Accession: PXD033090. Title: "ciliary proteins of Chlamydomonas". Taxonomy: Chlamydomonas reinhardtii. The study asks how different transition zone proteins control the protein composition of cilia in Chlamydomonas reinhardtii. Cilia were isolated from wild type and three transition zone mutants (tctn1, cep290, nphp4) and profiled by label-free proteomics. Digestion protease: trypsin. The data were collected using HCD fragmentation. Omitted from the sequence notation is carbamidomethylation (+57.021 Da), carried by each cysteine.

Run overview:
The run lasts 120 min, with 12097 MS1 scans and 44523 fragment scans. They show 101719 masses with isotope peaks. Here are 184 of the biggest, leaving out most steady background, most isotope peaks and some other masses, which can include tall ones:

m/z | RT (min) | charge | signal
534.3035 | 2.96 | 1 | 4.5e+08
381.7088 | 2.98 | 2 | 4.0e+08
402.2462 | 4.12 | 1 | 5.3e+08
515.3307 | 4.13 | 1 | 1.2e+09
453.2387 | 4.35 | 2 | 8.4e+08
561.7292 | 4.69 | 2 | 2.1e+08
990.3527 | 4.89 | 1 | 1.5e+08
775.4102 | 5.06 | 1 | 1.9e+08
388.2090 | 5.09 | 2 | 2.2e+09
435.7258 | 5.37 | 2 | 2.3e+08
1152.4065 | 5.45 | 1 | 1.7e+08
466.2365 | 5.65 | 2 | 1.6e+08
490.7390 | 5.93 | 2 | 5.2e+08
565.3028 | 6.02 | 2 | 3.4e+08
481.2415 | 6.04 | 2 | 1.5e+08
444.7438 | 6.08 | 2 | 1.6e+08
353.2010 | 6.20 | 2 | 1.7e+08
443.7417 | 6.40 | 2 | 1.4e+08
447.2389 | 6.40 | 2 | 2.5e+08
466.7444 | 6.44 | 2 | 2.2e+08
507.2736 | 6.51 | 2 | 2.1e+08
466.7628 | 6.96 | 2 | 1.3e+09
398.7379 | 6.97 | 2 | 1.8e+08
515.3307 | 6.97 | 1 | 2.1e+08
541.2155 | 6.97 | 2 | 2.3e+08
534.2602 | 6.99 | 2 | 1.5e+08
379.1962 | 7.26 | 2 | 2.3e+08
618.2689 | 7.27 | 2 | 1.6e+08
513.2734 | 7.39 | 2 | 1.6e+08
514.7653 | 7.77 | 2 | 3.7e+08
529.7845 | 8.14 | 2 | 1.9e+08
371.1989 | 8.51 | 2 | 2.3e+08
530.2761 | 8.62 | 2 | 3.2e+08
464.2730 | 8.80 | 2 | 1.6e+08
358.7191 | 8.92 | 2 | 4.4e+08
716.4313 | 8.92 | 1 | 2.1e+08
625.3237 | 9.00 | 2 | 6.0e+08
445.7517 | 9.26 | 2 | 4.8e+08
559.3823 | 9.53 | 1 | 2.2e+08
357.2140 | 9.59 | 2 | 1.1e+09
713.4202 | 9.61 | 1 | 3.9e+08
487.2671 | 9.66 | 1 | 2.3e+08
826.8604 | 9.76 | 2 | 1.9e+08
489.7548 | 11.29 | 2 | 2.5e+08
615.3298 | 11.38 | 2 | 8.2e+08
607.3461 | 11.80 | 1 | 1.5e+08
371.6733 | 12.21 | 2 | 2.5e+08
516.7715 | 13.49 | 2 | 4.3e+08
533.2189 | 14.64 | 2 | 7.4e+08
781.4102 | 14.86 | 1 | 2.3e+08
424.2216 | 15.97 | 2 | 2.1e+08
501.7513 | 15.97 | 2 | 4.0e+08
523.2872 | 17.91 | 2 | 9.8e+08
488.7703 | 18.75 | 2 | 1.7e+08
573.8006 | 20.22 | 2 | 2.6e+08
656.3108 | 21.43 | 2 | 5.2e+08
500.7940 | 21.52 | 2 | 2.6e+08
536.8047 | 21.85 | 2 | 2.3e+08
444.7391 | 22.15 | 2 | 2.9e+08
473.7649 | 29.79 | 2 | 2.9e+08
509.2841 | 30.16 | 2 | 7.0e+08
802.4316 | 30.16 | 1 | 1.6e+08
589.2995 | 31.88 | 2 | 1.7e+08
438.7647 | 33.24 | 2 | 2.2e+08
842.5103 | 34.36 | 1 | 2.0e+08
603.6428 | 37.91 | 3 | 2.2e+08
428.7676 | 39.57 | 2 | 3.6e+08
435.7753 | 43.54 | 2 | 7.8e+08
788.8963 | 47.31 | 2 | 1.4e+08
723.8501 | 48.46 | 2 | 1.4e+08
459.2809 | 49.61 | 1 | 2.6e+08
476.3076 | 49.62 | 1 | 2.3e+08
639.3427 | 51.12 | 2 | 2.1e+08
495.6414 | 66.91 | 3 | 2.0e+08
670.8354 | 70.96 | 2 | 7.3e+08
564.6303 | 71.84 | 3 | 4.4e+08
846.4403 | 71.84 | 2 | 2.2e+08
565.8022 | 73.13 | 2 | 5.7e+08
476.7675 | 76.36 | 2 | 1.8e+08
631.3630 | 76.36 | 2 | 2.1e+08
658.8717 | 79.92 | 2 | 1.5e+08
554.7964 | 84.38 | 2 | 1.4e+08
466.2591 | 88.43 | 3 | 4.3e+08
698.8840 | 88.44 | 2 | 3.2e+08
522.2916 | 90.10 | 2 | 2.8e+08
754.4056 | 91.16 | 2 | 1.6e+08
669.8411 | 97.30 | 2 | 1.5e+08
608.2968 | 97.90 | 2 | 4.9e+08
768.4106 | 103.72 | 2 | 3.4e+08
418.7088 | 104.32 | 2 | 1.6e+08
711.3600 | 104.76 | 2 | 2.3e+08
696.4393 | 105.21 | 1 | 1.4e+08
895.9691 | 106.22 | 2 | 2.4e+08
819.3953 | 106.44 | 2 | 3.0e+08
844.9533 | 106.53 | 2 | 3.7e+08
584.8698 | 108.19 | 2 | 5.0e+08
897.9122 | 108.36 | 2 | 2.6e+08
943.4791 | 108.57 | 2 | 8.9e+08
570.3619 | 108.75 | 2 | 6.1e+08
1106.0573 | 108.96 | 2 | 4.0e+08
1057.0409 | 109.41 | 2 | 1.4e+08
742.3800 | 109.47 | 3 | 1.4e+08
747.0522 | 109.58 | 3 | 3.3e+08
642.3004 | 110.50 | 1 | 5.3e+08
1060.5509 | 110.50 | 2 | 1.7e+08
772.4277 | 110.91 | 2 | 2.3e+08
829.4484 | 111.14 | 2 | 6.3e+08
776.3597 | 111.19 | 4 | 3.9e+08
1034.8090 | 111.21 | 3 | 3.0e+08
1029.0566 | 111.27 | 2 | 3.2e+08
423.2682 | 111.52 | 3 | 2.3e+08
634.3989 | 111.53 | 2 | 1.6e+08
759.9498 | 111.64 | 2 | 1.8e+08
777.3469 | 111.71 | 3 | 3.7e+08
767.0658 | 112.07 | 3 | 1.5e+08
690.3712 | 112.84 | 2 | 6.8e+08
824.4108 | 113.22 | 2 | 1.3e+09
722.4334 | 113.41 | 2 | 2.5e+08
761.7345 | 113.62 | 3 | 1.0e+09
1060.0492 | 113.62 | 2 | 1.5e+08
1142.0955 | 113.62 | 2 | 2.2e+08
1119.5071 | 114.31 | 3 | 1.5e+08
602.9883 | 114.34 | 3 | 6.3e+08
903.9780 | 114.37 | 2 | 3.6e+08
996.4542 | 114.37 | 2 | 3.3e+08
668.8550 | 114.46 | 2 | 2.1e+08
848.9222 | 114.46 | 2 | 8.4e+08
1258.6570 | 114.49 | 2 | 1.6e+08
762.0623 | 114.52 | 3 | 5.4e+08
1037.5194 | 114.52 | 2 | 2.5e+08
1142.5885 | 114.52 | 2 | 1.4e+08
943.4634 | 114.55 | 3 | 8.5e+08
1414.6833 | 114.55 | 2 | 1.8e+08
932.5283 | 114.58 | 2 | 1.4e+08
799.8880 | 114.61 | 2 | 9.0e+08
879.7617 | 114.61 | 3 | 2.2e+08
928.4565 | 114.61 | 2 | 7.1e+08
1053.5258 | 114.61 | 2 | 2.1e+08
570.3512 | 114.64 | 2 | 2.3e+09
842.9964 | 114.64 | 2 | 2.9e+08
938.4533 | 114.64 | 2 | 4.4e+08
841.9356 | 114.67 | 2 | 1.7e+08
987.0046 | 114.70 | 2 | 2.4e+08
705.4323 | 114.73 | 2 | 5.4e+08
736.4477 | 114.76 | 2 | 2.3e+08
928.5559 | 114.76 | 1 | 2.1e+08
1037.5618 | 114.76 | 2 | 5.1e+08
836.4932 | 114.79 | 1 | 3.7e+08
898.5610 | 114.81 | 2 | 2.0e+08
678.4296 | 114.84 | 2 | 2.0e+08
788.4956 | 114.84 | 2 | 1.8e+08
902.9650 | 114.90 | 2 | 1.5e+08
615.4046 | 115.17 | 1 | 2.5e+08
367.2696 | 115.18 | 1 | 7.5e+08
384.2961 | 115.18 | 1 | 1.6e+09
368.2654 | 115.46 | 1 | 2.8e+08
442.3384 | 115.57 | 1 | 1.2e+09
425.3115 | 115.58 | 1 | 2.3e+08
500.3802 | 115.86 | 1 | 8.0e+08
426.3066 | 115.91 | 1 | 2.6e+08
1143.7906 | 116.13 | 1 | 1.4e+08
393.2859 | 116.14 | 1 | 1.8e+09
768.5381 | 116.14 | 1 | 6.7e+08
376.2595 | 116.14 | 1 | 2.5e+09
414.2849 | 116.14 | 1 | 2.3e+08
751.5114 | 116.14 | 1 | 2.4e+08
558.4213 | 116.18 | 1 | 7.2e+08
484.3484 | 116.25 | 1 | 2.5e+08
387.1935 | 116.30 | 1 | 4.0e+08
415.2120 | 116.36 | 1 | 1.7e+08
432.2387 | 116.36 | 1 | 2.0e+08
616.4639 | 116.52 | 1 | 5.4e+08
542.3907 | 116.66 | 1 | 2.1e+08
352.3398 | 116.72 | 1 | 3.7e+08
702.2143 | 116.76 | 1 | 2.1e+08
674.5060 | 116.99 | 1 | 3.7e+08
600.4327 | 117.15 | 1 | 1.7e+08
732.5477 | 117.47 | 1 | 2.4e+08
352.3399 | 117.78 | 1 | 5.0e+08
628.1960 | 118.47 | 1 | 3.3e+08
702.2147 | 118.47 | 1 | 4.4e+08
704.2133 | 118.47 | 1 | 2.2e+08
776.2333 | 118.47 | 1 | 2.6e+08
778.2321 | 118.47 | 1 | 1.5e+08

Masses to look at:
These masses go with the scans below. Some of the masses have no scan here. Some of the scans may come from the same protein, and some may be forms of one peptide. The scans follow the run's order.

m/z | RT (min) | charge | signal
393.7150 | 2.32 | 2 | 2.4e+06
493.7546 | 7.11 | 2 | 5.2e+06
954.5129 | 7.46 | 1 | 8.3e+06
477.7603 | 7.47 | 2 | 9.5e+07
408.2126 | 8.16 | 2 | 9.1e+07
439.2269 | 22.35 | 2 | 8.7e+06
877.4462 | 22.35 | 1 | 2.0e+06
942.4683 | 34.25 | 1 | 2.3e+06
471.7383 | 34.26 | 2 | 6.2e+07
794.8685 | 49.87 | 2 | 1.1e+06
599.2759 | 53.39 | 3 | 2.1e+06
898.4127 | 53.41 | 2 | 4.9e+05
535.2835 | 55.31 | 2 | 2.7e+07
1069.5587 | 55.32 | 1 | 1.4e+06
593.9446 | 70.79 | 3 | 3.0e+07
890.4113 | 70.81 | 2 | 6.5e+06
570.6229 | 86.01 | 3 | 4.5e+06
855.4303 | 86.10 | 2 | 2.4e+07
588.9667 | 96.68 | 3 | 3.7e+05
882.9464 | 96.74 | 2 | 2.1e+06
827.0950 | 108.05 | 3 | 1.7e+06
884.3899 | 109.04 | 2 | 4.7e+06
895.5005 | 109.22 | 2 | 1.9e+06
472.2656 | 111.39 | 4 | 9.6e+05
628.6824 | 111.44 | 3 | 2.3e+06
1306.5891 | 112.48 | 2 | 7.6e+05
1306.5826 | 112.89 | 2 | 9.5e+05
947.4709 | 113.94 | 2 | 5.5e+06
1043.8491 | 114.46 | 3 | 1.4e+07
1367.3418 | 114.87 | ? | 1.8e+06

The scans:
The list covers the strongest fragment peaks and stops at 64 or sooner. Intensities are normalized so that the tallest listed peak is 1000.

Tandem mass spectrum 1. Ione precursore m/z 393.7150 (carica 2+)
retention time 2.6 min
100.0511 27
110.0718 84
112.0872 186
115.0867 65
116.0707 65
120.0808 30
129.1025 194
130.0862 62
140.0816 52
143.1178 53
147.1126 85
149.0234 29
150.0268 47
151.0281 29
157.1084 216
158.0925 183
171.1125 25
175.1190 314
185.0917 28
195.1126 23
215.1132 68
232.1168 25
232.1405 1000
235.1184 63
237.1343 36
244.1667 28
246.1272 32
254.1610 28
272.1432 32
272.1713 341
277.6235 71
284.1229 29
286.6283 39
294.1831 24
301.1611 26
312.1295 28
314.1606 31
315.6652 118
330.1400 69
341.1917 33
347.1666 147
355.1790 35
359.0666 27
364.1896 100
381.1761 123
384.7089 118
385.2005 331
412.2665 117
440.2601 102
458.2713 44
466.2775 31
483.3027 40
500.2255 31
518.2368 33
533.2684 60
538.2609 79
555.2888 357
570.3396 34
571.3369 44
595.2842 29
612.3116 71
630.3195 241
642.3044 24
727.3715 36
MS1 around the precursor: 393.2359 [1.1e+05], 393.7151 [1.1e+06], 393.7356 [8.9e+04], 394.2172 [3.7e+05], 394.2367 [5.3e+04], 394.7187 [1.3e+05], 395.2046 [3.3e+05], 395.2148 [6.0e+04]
Match: RPSVN(deam)GR, 0.99
Annotated peaks:
112.0872: immonium R-17
157.1084: y1-18
158.0925: y1-17
175.1190: y1
185.0917: int. PS
215.1132: y2-17
232.1405: y2
237.1343: b2-17
254.1610: b2
315.6652: y6^2
330.1400: y3-17
341.1917: b3
347.1666: y3
384.7089: precursor-18^2
385.2005: precursor-17^2
412.2665: a4
440.2601: b4
533.2684: y5
538.2609: b5-17
555.2888: b5
595.2842: b6-17
612.3116: b6
630.3195: y6

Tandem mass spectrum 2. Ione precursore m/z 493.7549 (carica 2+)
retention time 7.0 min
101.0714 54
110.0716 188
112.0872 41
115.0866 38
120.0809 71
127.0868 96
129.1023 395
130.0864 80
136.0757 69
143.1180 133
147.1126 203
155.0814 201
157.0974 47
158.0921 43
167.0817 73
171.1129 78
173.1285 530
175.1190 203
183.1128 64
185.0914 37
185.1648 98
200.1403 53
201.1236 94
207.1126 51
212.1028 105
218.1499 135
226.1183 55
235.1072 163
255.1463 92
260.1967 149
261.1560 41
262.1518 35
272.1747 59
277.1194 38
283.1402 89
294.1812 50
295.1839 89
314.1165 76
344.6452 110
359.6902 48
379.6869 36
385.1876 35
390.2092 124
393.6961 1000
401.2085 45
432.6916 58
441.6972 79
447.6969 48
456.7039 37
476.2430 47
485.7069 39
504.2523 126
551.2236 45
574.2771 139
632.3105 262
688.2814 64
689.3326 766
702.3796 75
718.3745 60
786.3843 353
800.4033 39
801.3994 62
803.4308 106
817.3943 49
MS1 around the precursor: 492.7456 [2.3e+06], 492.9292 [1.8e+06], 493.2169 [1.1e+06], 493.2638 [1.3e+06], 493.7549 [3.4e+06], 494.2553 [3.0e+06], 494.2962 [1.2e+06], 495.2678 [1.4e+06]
Match: SLPGGANGASR, 0.99
Annotated peaks:
112.0872: immonium R-17
127.0868: int. PG-28
155.0814: int. PG
158.0921: y1-17
173.1285: a2
175.1190: y1
183.1128: b2-18
201.1236: b2
212.1028: int. PGG
262.1518: y2
283.1402: int. PGGA
390.2092: y4
393.6961: y9^2
504.2523: y5
632.3105: y7
689.3326: y8
786.3843: y9

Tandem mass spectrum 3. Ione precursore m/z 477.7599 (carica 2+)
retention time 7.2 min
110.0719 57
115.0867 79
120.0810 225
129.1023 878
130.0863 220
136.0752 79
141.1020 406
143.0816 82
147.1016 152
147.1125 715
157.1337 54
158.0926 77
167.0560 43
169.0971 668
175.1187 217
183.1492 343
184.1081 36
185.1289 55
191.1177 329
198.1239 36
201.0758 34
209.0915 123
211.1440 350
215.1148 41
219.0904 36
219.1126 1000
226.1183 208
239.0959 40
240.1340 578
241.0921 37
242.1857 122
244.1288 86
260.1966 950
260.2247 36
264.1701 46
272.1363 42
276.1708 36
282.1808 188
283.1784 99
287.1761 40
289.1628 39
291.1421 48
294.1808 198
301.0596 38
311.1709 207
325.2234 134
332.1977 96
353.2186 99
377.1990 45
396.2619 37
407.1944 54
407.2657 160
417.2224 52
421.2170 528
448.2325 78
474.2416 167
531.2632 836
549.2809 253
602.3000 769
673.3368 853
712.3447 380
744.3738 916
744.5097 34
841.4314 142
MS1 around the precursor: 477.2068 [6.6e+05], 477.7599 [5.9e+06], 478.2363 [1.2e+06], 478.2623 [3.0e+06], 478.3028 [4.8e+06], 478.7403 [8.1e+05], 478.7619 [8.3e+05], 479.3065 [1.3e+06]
Match: LPAAAGGGAGGR, 0.99
Annotated peaks:
158.0926: y1-17
175.1187: y1
183.1492: a2
211.1440: b2
215.1148: y2-17
240.1340: int. PAA
264.1701: b3-18
272.1363: y3-17
282.1808: b3
289.1628: y3
311.1709: int. PAAA
325.2234: a4
353.2186: b4
417.2224: y5
421.2170: y11^2
474.2416: y6
531.2632: y7
602.3000: y8
673.3368: y9
744.3738: y10
841.4314: y11

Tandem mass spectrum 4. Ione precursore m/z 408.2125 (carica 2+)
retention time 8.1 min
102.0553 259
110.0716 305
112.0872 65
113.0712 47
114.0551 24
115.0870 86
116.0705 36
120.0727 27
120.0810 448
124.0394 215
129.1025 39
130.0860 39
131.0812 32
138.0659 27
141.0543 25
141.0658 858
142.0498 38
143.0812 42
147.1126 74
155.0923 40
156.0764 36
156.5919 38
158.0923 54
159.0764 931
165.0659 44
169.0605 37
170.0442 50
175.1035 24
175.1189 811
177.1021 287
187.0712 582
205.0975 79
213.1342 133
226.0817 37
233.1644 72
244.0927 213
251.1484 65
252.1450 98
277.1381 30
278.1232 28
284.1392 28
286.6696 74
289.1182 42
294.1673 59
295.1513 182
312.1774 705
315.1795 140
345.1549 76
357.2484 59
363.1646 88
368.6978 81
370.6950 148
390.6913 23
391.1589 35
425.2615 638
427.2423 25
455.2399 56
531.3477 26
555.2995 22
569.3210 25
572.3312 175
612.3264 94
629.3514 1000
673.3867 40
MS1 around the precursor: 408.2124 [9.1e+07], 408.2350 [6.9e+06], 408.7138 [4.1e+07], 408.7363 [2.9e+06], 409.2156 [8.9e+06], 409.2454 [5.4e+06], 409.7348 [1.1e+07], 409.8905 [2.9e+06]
Match: GEGFIHR, 0.99
Annotated peaks:
102.0553: immonium E
110.0716: immonium H
112.0872: immonium R-17
120.0810: immonium F
158.0923: y1-17
159.0764: a2
169.0605: b2-18
175.1189: y1
177.1021: int. GF-28
187.0712: b2
205.0975: int. GF
226.0817: b3-18
244.0927: b3
251.1484: int. IH
286.6696: y4^2
294.1673: y2-18
295.1513: y2-17
312.1774: y2
315.1795: y5^2
363.1646: a4
370.6950: y6-18^2
391.1589: b4
425.2615: y3
455.2399: int. GFIH
555.2995: y4-17
572.3312: y4
612.3264: y5-17
629.3514: y5

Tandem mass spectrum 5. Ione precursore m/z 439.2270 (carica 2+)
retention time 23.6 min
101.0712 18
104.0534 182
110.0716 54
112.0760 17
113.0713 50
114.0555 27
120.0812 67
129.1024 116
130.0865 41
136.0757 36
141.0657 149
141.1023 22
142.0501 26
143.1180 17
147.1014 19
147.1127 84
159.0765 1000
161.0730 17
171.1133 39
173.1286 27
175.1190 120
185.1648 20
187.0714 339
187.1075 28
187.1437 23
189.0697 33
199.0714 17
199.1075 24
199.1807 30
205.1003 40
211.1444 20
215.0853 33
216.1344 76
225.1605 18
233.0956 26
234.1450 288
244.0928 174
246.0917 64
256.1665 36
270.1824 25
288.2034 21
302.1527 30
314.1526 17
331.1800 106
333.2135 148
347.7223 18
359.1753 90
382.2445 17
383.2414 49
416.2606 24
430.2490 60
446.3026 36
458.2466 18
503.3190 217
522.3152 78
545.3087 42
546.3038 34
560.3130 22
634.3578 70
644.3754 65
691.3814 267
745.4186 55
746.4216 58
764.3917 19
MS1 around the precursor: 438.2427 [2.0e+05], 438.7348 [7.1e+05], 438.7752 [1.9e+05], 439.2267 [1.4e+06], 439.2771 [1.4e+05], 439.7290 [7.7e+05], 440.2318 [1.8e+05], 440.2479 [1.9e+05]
Match: DAGMGLVSK, 0.99
Annotated peaks:
104.0534: immonium M
129.1024: y1-18
130.0865: y1-17
143.1180: int. GL-28
147.1127: y1
159.0765: a2
161.0730: int. GM-28
171.1133: int. GL
187.0714: b2
187.1075: int. VS
189.0697: int. GM
216.1344: y2-18
234.1450: y2
244.0928: b3
246.0917: int. GMG
270.1824: int. GLV
302.1527: int. MGL
333.2135: y3
359.1753: int. GMGL
503.3190: y5
634.3578: y6
691.3814: y7

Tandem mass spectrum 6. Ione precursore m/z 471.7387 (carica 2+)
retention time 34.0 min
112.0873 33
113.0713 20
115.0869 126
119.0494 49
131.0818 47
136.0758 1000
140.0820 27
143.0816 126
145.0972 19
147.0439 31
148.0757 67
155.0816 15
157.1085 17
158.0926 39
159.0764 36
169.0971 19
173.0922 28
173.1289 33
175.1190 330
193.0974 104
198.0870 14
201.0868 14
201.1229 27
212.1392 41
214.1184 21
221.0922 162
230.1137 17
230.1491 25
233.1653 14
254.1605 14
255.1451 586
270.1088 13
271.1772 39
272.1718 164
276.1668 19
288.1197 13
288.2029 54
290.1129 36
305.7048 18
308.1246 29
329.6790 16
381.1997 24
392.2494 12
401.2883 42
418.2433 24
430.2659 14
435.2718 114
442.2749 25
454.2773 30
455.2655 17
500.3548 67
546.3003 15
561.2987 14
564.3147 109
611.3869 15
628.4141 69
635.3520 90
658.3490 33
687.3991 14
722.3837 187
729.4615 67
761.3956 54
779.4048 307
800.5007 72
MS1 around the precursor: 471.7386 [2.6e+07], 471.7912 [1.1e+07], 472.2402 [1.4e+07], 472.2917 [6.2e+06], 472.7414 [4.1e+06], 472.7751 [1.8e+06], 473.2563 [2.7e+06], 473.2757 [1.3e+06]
Match: YGSAEFIR, 0.99
Annotated peaks:
112.0873: immonium R-17
131.0818: int. SA-28
136.0758: immonium Y
157.1085: y1-18
158.0926: y1-17
159.0764: int. SA
173.0922: int. AE-28
175.1190: y1
193.0974: a2
201.0868: int. AE
221.0922: b2
270.1088: int. SAE-18
271.1772: y2-17
288.1197: int. SAE
288.2029: y2
290.1129: b3-18
308.1246: b3
381.1997: y7-18^2
418.2433: y3-17
435.2718: y3
546.3003: y4-18
564.3147: y4
635.3520: y5
722.3837: y6
761.3956: y7-18
779.4048: y7

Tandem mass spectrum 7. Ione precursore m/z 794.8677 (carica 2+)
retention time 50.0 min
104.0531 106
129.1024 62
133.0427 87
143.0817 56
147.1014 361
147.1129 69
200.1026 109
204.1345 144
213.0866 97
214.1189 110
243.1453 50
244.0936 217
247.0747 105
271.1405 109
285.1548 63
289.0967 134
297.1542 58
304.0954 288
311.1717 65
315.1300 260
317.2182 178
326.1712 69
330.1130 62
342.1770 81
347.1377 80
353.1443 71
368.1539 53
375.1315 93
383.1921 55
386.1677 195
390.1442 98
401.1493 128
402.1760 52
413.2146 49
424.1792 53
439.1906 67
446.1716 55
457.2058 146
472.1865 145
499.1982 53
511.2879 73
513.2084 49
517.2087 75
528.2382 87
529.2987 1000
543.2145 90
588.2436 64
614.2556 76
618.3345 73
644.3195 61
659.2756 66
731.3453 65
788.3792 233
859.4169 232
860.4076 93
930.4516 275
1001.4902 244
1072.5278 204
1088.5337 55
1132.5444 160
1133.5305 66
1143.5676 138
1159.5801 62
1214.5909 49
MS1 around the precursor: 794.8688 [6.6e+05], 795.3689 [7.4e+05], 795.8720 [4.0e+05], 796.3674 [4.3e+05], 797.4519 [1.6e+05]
Match: MDGAAAAAAAGSDPDLGK, 0.99
Annotated peaks:
104.0531: immonium M
129.1024: y1-18
143.0817: int. AA
147.1129: y1
200.1026: int. GAA
204.1345: y2
213.0866: int. DP
214.1189: int. AAA
244.0936: int. DGA
247.0747: b2
271.1405: int. GAAA
285.1548: int. AAAA
304.0954: b3
315.1300: int. DGAA
317.2182: y3
326.1712: int. PDL
347.1377: a4
375.1315: b4
383.1921: int. PDLG
446.1716: b5
499.1982: b6-18
511.2879: y5-18
517.2087: b6
529.2987: y5
588.2436: b7
644.3195: y6
659.2756: b8
788.3792: y8
859.4169: y9
930.4516: y10
1001.4902: y11
1072.5278: y12
1143.5676: y13
1214.5909: y14

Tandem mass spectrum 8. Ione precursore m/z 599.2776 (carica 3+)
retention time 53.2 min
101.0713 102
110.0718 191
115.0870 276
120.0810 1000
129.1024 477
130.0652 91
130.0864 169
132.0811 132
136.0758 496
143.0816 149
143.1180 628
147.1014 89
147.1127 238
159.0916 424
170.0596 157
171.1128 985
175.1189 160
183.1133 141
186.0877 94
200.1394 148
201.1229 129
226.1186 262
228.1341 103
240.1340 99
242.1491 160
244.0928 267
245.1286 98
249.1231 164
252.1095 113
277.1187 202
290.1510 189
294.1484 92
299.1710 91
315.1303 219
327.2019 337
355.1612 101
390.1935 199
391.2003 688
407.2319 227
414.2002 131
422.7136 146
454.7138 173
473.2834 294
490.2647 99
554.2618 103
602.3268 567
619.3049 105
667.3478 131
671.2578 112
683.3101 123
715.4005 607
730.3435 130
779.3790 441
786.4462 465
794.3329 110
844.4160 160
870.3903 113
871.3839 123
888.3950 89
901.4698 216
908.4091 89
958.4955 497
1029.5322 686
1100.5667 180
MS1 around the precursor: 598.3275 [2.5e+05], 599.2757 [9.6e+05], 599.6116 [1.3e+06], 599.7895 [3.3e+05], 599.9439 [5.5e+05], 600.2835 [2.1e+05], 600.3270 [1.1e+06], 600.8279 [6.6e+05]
Match: WYNHSLSPQEYPM(ox)K, 0.90
Annotated peaks:
101.0713: immonium Q
110.0718: immonium H
129.1024: y1-18
130.0864: y1-17
136.0758: immonium Y
147.1127: y1
159.0916: immonium W
277.1187: y2-17
294.1484: y2
327.2019: y3-64
355.1612: int. PQE
391.2003: y3
422.7136: y7-64^2
454.7138: y7^2
490.2647: y4-64
554.2618: y4
619.3049: y5-64
671.2578: b5-17
683.3101: y5
794.3329: y6-17
844.4160: y7-64
870.3903: b7-18
871.3839: b7-17
888.3950: b7
908.4091: y7

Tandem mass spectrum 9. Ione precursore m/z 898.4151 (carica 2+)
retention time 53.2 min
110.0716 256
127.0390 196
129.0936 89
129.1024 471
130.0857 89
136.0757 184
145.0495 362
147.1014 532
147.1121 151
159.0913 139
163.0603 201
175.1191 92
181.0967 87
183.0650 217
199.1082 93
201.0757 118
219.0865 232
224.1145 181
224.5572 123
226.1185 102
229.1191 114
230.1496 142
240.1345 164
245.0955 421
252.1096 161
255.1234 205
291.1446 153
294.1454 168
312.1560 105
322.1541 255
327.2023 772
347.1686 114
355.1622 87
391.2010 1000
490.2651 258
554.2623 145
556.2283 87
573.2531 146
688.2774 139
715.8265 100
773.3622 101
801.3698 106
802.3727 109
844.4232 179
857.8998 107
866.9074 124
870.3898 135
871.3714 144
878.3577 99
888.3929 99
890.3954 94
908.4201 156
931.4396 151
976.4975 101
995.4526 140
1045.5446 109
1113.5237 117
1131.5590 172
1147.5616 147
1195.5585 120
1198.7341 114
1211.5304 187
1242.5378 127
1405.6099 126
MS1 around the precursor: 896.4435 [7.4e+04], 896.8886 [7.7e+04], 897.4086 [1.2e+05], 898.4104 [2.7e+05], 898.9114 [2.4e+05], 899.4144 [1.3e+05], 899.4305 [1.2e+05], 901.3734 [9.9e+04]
Same neutral mass as scan 8, at another charge and at about the same time. The peaks in common include that scan's b7, y1, y2, y3, y4 and y7.
Match: WYNHSLSPQEYPM(ox)K, 0.99
Annotated peaks:
110.0716: immonium H
129.1024: y1-18
130.0857: y1-17
136.0757: immonium Y
147.1121: y1
159.0913: immonium W
230.1496: y2-64
294.1454: y2
322.1541: a2
327.2023: y3-64
355.1622: int. PQE
391.2010: y3
490.2651: y4-64
554.2623: y4
688.2774: b5
801.3698: b6
802.3727: b6 iso1
870.3898: b7-18
871.3714: b7-17
888.3929: b7
890.3954: y7-18
908.4201: y7
995.4526: y8
1113.5237: b9
1131.5590: y10-64
1195.5585: y10
1242.5378: b10
1405.6099: b11

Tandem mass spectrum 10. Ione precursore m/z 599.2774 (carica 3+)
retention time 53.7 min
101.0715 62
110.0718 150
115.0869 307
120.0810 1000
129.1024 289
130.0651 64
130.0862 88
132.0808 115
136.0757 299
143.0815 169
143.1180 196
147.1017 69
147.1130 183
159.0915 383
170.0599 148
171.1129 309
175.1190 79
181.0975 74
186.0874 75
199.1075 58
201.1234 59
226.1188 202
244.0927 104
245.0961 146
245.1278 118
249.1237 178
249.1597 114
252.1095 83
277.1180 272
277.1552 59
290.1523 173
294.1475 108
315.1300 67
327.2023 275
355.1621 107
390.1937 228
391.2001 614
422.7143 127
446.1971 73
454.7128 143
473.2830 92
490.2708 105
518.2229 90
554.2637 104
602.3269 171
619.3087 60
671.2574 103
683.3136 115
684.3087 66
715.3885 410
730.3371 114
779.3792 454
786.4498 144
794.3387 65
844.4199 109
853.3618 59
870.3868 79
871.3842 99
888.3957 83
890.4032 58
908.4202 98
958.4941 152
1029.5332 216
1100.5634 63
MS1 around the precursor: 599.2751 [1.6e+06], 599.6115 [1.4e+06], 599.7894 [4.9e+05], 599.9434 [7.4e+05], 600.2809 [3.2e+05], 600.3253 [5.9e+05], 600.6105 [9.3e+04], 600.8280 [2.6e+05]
Same precursor as scan 8. The peaks in common include scan 8's b7, y1, y2, y3, y4, y5, y7 and y7^2.
Match: WYNHSLSPQEYPM(ox)K, 0.90
Annotated peaks:
101.0715: immonium Q
110.0718: immonium H
129.1024: y1-18
130.0862: y1-17
136.0757: immonium Y
147.1130: y1
159.0915: immonium W
277.1180: y2-17
294.1475: y2
327.2023: y3-64
355.1621: int. PQE
391.2001: y3
422.7143: y7-64^2
446.1971: y7-17^2
454.7128: y7^2
518.2229: int. PQEY
554.2637: y4
619.3087: y5-64
671.2574: b5-17
683.3136: y5
794.3387: y6-17
844.4199: y7-64
870.3868: b7-18
871.3842: b7-17
888.3957: b7
890.4032: y7-18
908.4202: y7

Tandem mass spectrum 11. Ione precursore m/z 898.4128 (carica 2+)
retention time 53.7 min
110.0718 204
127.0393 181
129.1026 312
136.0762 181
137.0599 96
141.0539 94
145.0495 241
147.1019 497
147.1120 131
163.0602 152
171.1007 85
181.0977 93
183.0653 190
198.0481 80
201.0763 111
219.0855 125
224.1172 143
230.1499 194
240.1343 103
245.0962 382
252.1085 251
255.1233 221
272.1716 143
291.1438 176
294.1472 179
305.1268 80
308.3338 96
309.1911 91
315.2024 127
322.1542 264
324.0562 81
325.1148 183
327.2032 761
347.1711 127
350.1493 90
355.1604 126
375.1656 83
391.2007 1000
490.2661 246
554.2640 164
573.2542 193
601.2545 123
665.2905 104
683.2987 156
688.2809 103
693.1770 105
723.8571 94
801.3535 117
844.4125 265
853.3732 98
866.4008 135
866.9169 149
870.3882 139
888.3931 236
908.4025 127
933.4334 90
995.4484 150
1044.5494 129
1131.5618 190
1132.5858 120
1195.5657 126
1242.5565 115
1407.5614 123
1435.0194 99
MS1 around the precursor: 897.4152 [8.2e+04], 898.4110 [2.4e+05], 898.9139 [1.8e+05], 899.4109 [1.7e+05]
The same neutral mass as scan 8, at another charge. Shared peaks include scan 8's b7, y1, y2, y3, y4, y5 and y7.
Match: WYNHSLSPQEYPM(ox)K, 0.99
Annotated peaks:
110.0718: immonium H
129.1026: y1-18
136.0762: immonium Y
147.1120: y1
230.1499: y2-64
294.1472: y2
322.1542: a2
327.2032: y3-64
350.1493: b2
355.1604: int. PQE
391.2007: y3
490.2661: y4-64
554.2640: y4
573.2542: a4
601.2545: b4
665.2905: y5-18
683.2987: y5
688.2809: b5
801.3535: b6
844.4125: y7-64
870.3882: b7-18
888.3931: b7
908.4025: y7
995.4484: y8
1131.5618: y10-64
1195.5657: y10
1242.5565: b10

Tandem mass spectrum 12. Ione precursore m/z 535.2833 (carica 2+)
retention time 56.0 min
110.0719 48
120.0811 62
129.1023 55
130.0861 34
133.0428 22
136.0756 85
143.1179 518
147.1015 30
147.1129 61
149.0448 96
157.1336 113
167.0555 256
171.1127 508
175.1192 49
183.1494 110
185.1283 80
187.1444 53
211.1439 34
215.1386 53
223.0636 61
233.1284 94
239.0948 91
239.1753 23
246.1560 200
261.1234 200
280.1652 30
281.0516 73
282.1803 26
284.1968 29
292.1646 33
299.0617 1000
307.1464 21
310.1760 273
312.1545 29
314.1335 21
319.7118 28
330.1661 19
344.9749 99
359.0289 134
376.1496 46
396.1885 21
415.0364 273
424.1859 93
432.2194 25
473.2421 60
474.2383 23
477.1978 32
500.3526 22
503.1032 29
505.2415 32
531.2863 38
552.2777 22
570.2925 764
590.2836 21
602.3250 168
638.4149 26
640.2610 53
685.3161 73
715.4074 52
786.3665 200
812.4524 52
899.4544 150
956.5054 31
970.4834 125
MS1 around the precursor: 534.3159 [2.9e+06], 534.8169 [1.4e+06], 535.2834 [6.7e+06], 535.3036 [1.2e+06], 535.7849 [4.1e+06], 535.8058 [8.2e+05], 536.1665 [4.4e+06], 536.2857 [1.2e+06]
Match: VAITDPYYK, 0.99
Annotated peaks:
129.1023: y1-18
130.0861: y1-17
136.0756: immonium Y
143.1179: a2
147.1129: y1
157.1336: int. AI-28
171.1127: b2
185.1283: int. AI
187.1444: int. IT-28
215.1386: int. IT
233.1284: int. PY-28
261.1234: int. PY
284.1968: b3
292.1646: y2-18
310.1760: y2
312.1545: int. ITD-18
314.1335: int. TDP
330.1661: int. ITD
376.1496: int. DPY
424.1859: int. PYY
473.2421: y3
477.1978: int. TDPY
552.2777: y4-18
570.2925: y4
685.3161: y5
786.3665: y6
899.4544: y7
970.4834: y8

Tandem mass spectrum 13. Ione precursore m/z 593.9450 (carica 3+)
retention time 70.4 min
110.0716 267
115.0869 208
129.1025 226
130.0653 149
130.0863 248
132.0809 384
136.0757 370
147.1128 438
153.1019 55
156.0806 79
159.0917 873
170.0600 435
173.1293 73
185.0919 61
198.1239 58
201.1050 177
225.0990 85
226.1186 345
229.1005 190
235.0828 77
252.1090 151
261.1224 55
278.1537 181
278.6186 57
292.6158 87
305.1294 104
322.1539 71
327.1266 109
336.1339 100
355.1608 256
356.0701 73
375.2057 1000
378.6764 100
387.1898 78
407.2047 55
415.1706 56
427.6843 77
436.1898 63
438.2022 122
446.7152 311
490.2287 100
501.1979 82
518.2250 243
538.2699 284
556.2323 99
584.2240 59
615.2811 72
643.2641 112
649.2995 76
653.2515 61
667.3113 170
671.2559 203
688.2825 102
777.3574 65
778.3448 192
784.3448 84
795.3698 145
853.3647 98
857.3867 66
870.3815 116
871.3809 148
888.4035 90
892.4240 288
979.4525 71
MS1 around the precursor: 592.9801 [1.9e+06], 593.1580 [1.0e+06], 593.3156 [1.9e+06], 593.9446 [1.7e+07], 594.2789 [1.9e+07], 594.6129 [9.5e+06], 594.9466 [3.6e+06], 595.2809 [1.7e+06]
Compared with scan 10, this peptide measures about 16.00 Da lighter. Shared peaks include scan 10's b7 and y1. Moved by the same mass: scan 10's y2 to 278.1537, y3 to 375.2057, y4 to 538.2699, y5 to 667.3113, y7 to 892.4240.
Match: WYNHSLSPQEYPMK, 0.99
Annotated peaks:
110.0716: immonium H
129.1025: y1-18
130.0863: y1-17
136.0757: immonium Y
147.1128: y1
159.0917: immonium W
185.0919: int. SP
198.1239: int. PQ-28
201.1050: int. PM-28
225.0990: int. HS
226.1186: int. PQ
229.1005: int. PM
252.1090: int. NH
261.1224: int. YP
278.1537: y2
292.6158: b4-17^2
322.1539: a2
336.1339: b5-17^2
355.1608: int. PQE
375.2057: y3
415.1706: int. YNH
438.2022: y7-17^2
446.7152: y7^2
490.2287: y8^2
518.2250: int. PQEY
538.2699: y4
584.2240: b4-17
615.2811: int. PQEYP
649.2995: y5-18
667.3113: y5
671.2559: b5-17
688.2825: b5
777.3574: y6-18
778.3448: y6-17
784.3448: b6-17
795.3698: y6
870.3815: b7-18
871.3809: b7-17
888.4035: b7
892.4240: y7
979.4525: y8

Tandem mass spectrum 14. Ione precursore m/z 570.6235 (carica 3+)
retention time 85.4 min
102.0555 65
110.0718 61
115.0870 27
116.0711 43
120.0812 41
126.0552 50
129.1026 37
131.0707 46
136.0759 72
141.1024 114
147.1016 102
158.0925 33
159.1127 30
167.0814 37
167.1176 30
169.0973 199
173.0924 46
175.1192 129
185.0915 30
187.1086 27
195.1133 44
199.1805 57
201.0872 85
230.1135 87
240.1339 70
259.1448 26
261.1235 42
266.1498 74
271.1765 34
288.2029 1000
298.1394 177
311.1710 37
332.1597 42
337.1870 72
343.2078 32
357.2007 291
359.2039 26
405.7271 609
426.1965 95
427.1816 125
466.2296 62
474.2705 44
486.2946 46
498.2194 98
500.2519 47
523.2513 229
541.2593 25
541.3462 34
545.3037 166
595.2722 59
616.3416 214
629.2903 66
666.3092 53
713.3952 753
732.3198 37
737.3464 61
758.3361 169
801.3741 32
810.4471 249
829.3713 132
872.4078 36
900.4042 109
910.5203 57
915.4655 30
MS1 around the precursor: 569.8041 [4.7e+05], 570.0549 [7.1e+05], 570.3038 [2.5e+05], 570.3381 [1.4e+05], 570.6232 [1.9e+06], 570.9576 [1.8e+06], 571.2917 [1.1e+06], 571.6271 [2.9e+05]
Match: YPAPAEEAAPPAAADLR, 0.99
Annotated peaks:
102.0555: immonium E
136.0759: immonium Y
141.1024: int. PA-28
158.0925: y1-17
167.1176: int. PP-28
169.0973: int. PA
173.0924: int. AE-28
175.1192: y1
195.1133: int. PP
201.0872: int. AE
240.1339: int. APA
261.1235: b2
266.1498: int. PAP
271.1765: y2-17
288.2029: y2
298.1394: int. PAE
311.1710: int. PAAA
332.1597: b3
337.1870: int. PAPA
357.2007: y7^2
405.7271: y8^2
426.1965: int. PAAAD
427.1816: int. PAEE
466.2296: int. PAPAE
474.2705: y4
498.2194: int. PAEEA
500.2519: b5
523.2513: int. PPAAAD
545.3037: y5
595.2722: int. PAPAEE
616.3416: y6
629.2903: b6
713.3952: y7
758.3361: b7
801.3741: a8
810.4471: y8
829.3713: b8
900.4042: b9

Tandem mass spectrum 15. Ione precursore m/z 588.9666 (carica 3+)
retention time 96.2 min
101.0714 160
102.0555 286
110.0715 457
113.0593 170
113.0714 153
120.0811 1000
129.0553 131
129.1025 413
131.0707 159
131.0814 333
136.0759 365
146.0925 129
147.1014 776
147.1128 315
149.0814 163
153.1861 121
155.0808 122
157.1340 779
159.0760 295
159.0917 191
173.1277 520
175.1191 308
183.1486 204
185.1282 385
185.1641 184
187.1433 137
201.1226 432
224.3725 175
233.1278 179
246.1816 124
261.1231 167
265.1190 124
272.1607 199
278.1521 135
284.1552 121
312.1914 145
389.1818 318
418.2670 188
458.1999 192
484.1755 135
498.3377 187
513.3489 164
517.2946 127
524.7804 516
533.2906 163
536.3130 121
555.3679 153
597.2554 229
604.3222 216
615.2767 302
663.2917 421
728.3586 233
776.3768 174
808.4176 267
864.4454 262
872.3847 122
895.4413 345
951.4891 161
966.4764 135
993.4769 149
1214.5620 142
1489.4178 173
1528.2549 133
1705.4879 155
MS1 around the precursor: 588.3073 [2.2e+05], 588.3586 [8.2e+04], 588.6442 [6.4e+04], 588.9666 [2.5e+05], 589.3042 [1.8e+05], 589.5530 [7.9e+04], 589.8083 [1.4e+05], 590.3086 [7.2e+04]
Match: ISGGGDGALAASGFADATVK, 0.99
Annotated peaks:
120.0811: immonium F
129.1025: y1-18
147.1128: y1
173.1277: a2
201.1226: b2
246.1816: y2
272.1607: int. ATV
418.2670: y4
533.2906: y5
597.2554: b8-18
604.3222: y6
615.2767: b8
728.3586: b9
808.4176: y8
895.4413: y9
966.4764: y10
1214.5620: b15-18

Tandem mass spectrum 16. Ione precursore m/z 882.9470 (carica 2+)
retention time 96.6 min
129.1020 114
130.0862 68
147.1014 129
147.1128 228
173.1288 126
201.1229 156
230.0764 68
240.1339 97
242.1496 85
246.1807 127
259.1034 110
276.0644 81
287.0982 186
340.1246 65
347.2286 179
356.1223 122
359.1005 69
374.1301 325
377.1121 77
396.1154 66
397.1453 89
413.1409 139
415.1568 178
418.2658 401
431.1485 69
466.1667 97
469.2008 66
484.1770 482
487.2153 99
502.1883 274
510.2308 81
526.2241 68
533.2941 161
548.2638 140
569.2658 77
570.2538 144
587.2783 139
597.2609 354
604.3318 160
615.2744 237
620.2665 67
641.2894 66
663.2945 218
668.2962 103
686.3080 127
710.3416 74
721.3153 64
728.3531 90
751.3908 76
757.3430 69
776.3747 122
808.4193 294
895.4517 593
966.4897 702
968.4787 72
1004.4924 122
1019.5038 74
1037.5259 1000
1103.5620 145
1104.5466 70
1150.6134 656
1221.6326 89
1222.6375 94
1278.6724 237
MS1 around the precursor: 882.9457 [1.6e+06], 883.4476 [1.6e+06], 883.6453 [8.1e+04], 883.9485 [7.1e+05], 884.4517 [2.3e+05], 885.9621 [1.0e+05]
Same neutral mass as scan 15, at another charge and at about the same time. Recurring here: that scan's y1, y2, y4, y5, y6, y8, y9 and y10.
Match: ISGGGDGALAASGFADATVK, 0.99
Annotated peaks:
129.1020: y1-18
130.0862: y1-17
147.1128: y1
173.1288: a2
201.1229: b2
230.0764: int. GGD
240.1339: b3-18
242.1496: int. GAL
246.1807: y2
259.1034: int. SGGG
287.0982: int. GGGD
347.2286: y3
418.2658: y4
469.2008: b6-18
487.2153: b6
526.2241: b7-18
533.2941: y5
587.2783: a8
597.2609: b8-18
604.3318: y6
615.2744: b8
710.3416: b9-18
728.3531: b9
751.3908: y7
808.4193: y8
895.4517: y9
966.4897: y10
1019.5038: y11-18
1037.5259: y11
1150.6134: y12
1221.6326: y13
1222.6375: y13 iso1
1278.6724: y14

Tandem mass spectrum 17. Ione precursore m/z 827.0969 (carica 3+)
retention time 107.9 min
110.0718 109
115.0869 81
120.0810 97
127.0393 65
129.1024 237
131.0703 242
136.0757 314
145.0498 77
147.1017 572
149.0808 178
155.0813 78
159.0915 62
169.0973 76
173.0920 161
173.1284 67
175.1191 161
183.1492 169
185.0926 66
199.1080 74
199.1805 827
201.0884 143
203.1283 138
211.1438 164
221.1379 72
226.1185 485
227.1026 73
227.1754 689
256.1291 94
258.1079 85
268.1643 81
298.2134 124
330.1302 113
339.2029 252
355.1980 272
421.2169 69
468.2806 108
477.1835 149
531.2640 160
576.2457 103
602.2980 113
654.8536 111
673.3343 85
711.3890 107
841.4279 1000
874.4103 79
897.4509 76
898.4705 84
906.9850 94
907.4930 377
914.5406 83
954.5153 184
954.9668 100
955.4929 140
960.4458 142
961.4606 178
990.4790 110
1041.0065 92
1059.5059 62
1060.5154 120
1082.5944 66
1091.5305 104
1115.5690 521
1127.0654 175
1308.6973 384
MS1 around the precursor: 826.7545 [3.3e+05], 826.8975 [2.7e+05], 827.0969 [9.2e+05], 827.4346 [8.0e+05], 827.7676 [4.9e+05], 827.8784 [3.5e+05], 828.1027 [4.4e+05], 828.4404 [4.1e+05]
Compared with scan 3, the neutral mass is about 1524.76 Da heavier. Shared peaks include scan 3's y1, y7, y8, y9, y11 and y11^2.
Match: LLATTADAADDLPEKLPAAAGGGAGGR, 0.99
Annotated peaks:
155.0813: int. AT-18
169.0973: int. PA
173.0920: int. AT
175.1191: y1
183.1492: int. LP-28
199.1080: int. PE-28
199.1805: a2
211.1438: int. LP
227.1026: int. PE
227.1754: b2
258.1079: int. ADA
298.2134: b3
355.1980: int. PEK
421.2169: y11^2
468.2806: int. LPEK
531.2640: y7
602.2980: y8
654.8536: y15^2
673.3343: y9
711.3890: y16^2
841.4279: y11
897.4509: y20^2
954.5153: y12
954.9668: y21^2
990.4790: y22^2
1041.0065: y23^2
1082.5944: y13
1091.5305: y24^2
1115.5690: b25-18^2
1127.0654: y25^2
1308.6973: y15

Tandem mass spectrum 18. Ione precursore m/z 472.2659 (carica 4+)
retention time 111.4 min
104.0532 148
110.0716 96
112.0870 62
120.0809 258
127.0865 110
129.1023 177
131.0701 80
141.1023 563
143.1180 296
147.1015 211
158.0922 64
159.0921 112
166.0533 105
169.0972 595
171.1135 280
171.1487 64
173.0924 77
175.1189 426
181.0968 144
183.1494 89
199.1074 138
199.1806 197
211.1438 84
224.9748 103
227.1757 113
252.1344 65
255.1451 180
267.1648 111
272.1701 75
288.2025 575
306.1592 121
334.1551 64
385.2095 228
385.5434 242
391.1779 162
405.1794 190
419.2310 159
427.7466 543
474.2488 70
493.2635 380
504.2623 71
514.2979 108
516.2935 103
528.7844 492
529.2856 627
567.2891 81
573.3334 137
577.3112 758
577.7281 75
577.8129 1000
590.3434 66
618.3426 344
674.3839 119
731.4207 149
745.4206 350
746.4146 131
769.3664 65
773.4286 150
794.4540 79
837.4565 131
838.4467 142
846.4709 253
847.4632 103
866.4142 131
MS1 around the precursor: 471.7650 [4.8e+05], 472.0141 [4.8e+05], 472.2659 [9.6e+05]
Match: KVWFGLPAMPSRPELR picked at isotope +2, 0.99
Annotated peaks:
104.0532: immonium M
112.0870: immonium R-17
120.0809: immonium F
158.0922: y1-17
159.0921: immonium W
175.1189: y1
211.1438: b2-17
288.2025: y2
385.2095: y10^3
385.5434: y10^3 iso1
391.1779: int. WFG
419.2310: y7-17^2
427.7466: y7^2
493.2635: y8^2
504.2623: int. WFGL
514.2979: y4
528.7844: y9^2
529.2856: y9^2 iso1
567.2891: int. PSRPE
577.3112: y10^2
577.8129: y10^2 iso1
590.3434: a5
618.3426: b5
731.4207: b6
837.4565: y7-17

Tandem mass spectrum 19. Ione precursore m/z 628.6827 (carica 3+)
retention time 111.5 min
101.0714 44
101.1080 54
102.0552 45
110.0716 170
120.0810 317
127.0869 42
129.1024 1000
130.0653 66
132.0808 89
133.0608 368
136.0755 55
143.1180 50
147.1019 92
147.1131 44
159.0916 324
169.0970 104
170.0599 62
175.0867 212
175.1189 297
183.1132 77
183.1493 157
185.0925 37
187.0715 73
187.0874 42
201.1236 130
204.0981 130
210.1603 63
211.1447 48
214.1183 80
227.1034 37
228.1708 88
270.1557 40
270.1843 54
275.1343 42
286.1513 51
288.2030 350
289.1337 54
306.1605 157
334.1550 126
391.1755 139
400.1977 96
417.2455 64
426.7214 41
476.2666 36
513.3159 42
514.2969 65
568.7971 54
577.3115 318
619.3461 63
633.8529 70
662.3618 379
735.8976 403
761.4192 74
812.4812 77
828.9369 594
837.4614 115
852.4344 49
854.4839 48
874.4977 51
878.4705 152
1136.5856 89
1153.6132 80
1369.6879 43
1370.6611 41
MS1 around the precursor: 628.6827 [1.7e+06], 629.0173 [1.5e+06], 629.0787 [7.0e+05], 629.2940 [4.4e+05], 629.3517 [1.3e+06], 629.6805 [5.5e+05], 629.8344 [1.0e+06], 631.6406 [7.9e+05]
Match: KVWFGLPAMPSRPELR, 0.99
Annotated peaks:
101.1080: a1
102.0552: immonium E
120.0810: immonium F
159.0916: immonium W
169.0970: int. PA
175.1189: y1
185.0925: int. PS
210.1603: b2-18
211.1447: b2-17
227.1034: int. PE
228.1708: b2
288.2030: y2
306.1605: int. WF-28
334.1550: int. WF
391.1755: int. WFG
417.2455: y3
514.2969: y4
568.7971: y10-17^2
577.3115: y10^2
633.8529: y11^2
662.3618: y12^2
735.8976: y13^2
828.9369: y14^2
837.4614: y7-17
854.4839: y7
878.4705: y15^2
1136.5856: y10-17
1153.6132: y10

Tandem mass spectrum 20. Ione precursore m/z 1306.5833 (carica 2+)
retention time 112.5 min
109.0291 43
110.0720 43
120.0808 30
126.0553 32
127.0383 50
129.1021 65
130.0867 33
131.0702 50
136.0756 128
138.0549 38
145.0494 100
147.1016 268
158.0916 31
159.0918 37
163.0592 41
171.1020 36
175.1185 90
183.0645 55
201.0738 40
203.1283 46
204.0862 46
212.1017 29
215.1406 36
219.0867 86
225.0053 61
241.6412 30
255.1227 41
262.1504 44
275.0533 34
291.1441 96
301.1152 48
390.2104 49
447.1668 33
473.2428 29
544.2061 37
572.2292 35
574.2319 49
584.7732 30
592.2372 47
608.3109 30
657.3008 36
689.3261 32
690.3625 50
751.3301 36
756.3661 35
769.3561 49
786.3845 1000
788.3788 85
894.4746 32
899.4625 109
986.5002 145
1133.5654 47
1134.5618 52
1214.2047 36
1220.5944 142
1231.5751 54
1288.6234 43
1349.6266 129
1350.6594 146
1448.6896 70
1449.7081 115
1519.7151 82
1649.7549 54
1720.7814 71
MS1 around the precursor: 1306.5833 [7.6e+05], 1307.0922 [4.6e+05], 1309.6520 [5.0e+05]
Match: GGAYGDAGGDAAEAVESFSLPGGANGASR picked at isotope +1, 0.90
Annotated peaks:
120.0808: immonium F
136.0756: immonium Y
158.0916: a3
175.1185: y1
212.1017: int. PGG
262.1504: y2
301.1152: int. GDAG
390.2104: y4
574.2319: b7-18
592.2372: b7
689.3261: y8
769.3561: y9-17
786.3845: y9
899.4625: y10
986.5002: y11
1133.5654: y12
1134.5618: y12 iso1
1220.5944: y13
1349.6266: y14
1448.6896: y15

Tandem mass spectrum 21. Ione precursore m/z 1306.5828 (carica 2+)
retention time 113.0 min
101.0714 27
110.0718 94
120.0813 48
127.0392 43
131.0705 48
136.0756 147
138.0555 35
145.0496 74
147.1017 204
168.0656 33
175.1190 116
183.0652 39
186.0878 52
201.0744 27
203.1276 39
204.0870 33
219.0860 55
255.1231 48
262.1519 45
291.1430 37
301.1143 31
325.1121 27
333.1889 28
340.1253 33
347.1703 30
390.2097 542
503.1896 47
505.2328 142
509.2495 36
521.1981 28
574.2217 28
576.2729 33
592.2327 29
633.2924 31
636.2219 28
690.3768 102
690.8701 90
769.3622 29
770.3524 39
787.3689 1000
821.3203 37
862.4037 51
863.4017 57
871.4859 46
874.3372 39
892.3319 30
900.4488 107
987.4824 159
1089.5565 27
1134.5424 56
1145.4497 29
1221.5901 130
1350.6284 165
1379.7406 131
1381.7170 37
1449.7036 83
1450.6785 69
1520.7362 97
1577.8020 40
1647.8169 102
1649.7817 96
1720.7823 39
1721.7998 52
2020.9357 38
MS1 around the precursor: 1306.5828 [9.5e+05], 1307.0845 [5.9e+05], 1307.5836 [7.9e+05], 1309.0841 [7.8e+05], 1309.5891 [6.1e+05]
Against scan 2, the neutral mass is about 1625.66 Da heavier. The peaks in common include that scan's y1, y2 and y4.
Match: GGAYGDAGGDAAEAVESFSLPGGAN(deam)GASR, 0.99
Annotated peaks:
120.0813: immonium F
136.0756: immonium Y
175.1190: y1
186.0878: b3
262.1519: y2
301.1143: int. GDAG
333.1889: y3
390.2097: y4
503.1896: b6-18
505.2328: y5
521.1981: b6
574.2217: b7-18
576.2729: y6
592.2327: b7
633.2924: y7
769.3622: y9-18
770.3524: y9-17
787.3689: y9
821.3203: b10
874.3372: b11-18
892.3319: b11
900.4488: y10
987.4824: y11
1134.5424: y12
1145.4497: b14-18
1221.5901: y13
1350.6284: y14
1449.7036: y15
1520.7362: y16
1649.7817: y17
1720.7823: y18
1721.7998: y18 iso1
2020.9357: y22

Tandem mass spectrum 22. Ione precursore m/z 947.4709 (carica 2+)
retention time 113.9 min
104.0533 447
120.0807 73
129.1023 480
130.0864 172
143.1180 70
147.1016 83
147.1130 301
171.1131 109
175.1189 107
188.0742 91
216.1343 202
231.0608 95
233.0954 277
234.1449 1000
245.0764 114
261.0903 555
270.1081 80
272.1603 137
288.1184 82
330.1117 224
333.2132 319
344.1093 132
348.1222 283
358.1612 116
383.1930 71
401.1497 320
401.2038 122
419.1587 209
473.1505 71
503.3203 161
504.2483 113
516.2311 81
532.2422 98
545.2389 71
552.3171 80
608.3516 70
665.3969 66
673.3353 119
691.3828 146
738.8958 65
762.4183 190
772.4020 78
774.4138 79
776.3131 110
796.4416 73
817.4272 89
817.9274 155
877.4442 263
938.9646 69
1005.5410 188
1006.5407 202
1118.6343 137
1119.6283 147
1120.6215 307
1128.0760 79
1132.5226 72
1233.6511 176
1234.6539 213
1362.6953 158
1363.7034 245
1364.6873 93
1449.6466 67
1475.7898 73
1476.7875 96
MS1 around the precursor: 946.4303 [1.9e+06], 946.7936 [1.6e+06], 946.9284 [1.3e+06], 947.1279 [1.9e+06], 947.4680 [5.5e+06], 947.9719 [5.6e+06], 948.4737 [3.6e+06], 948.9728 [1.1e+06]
Relative to scan 5, the neutral mass is about 1016.49 Da heavier. Recurring here: scan 5's y1, y2, y3, y5 and y7.
Match: MESALEDLKDAGMGLVSK, 0.99
Annotated peaks:
104.0533: immonium M
129.1023: y1-18
130.0864: y1-17
143.1180: int. GL-28
147.1130: y1
171.1131: int. GL
216.1343: y2-18
233.0954: a2
234.1449: y2
245.0764: int. ED
261.0903: b2
270.1081: int. ESA-18
272.1603: int. SAL
288.1184: int. ESA
330.1117: b3-18
333.2132: y3
348.1222: b3
358.1612: int. LED
401.1497: b4-18
401.2038: int. ESAL
419.1587: b4
503.3203: y5
504.2483: a5
532.2422: b5
673.3353: y13-17^2
691.3828: y7
762.4183: y8
776.3131: b7
817.4272: y16^2
817.9274: y16^2 iso1
877.4442: y9
1005.5410: y10
1006.5407: y10 iso1
1118.6343: y11
1119.6283: y11 iso1
1132.5226: b10
1233.6511: y12
1234.6539: y12 iso1
1362.6953: y13
1363.7034: y13 iso1
1475.7898: y14
1476.7875: y14 iso1

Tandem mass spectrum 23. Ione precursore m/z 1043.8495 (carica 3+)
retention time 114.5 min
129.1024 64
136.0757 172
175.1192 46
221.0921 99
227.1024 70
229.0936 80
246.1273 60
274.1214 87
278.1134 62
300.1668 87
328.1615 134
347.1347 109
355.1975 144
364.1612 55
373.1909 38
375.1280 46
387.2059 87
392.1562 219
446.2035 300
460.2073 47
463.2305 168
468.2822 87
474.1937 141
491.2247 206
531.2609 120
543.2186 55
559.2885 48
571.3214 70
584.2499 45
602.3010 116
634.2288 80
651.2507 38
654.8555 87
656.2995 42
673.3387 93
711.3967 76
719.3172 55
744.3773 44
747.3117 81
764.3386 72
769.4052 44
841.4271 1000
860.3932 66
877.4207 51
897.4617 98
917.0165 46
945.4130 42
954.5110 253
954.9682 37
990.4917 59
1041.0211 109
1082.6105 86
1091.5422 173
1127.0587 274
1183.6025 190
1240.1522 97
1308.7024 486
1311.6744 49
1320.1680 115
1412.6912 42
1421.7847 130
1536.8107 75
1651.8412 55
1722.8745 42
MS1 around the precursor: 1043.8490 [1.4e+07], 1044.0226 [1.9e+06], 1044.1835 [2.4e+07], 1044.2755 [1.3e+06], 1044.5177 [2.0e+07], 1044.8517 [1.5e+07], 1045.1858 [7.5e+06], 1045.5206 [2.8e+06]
Compared with scan 17, this peptide measures about 650.26 Da heavier. Recurring here: that scan's y15^2, y16^2, y20^2, y21^2, y22^2, y23^2, y24^2 and y25^2. Moved by the same mass: scan 17's b2 to 877.4207 (b8 here).
Match: YGGNVCLLATTADAADDLPEKLPAAAGGGAGGR, 0.99
Annotated peaks:
136.0757: immonium Y
175.1192: y1
221.0921: b2
227.1024: int. PE
229.0936: int. GGN
246.1273: int. CL-28
274.1214: int. CL
278.1134: b3
328.1615: int. GGNV
355.1975: int. PEK
364.1612: a4
373.1909: int. VCL
375.1280: b4-17
387.2059: int. CLL
392.1562: b4
463.2305: a5
468.2822: int. LPEK
474.1937: b5-17
491.2247: b5
531.2609: y7
602.3010: y8
634.2288: b6-17
651.2507: b6
654.8555: y15^2
673.3387: y9
711.3967: y16^2
744.3773: y10
747.3117: b7-17
764.3386: b7
841.4271: y11
860.3932: b8-17
877.4207: b8
897.4617: y20^2
954.5110: y12
954.9682: y21^2
990.4917: y22^2
1041.0211: y23^2
1082.6105: y13
1091.5422: y24^2
1127.0587: y25^2
1183.6025: y26^2
1240.1522: y27^2
1308.7024: y15
1320.1680: y28^2
1421.7847: y16
1536.8107: y17
1651.8412: y18
1722.8745: y19

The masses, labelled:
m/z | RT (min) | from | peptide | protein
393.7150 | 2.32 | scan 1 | RPSVN(deam)GR | Flagellar associated protein (A0A2K3CXH6)
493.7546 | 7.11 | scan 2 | SLPGGANGASR | Flagellar associated protein (A0A2K3CXH6)
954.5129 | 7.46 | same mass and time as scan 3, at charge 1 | LPAAAGGGAGGR | Flagellar associated protein (A0A2K3CXH6)
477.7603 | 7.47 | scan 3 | LPAAAGGGAGGR | Flagellar associated protein (A0A2K3CXH6)
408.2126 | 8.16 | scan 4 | GEGFIHR | Flagellar associated protein (A0A2K3CXH6)
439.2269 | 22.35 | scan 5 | DAGMGLVSK | Flagellar associated protein (A0A2K3CXH6)
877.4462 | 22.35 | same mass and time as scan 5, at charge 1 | DAGMGLVSK | Flagellar associated protein (A0A2K3CXH6)
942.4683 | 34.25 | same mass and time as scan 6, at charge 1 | YGSAEFIR | Flagellar associated protein (A0A2K3CXH6)
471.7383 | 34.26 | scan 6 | YGSAEFIR | Flagellar associated protein (A0A2K3CXH6)
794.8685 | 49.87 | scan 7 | MDGAAAAAAAGSDPDLGK | Flagellar associated protein (A0A2K3CXH6)
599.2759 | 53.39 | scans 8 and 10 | WYNHSLSPQEYPM(ox)K | Flagellar associated protein (A0A2K3CXH6)
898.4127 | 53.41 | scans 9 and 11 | WYNHSLSPQEYPM(ox)K | Flagellar associated protein (A0A2K3CXH6)
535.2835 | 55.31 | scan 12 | VAITDPYYK | Flagellar associated protein (A0A2K3CXH6)
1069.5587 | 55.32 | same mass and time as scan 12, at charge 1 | VAITDPYYK | Flagellar associated protein (A0A2K3CXH6)
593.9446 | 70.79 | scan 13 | WYNHSLSPQEYPMK | Flagellar associated protein (A0A2K3CXH6)
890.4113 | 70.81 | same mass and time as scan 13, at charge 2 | WYNHSLSPQEYPMK | Flagellar associated protein (A0A2K3CXH6)
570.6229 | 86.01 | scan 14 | YPAPAEEAAPPAAADLR | Flagellar associated protein (A0A2K3CXH6)
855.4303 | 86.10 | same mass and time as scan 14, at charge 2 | YPAPAEEAAPPAAADLR | Flagellar associated protein (A0A2K3CXH6)
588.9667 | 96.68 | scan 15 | ISGGGDGALAASGFADATVK | Flagellar associated protein (A0A2K3CXH6)
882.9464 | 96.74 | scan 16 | ISGGGDGALAASGFADATVK | Flagellar associated protein (A0A2K3CXH6)
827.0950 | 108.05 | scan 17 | LLATTADAADDLPEKLPAAAGGGAGGR | Flagellar associated protein (A0A2K3CXH6)
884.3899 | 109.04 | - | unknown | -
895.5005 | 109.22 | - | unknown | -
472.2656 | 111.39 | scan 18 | KVWFGLPAMPSRPELR picked at isotope +2 | Flagellar associated protein (A0A2K3CXH6)
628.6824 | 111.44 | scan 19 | KVWFGLPAMPSRPELR | Flagellar associated protein (A0A2K3CXH6)
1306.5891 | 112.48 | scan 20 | GGAYGDAGGDAAEAVESFSLPGGANGASR picked at isotope +1 | Flagellar associated protein (A0A2K3CXH6)
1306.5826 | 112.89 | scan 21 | GGAYGDAGGDAAEAVESFSLPGGAN(deam)GASR | Flagellar associated protein (A0A2K3CXH6)
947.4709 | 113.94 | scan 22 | MESALEDLKDAGMGLVSK | Flagellar associated protein (A0A2K3CXH6)
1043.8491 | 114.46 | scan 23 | YGGNVCLLATTADAADDLPEKLPAAAGGGAGGR | Flagellar associated protein (A0A2K3CXH6)
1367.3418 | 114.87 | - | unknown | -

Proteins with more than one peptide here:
- Scans 1, 2, 3, 4, 5, 6, 7, 8, 9, 10, 11, 12, 13, 14, 15, 16, 17, 18, 19, 20, 21, 22 and 23: 16 peptides of Flagellar associated protein (CHLRE_14g614850v5, A0A2K3CXH6). These scans cover residues 641-647, 651-658, 663-695, 729-746, 769-824, 1209-1226, 1232-1240, 1282-1298, 1304-1317 and 1353-1368 of its 2057 residues.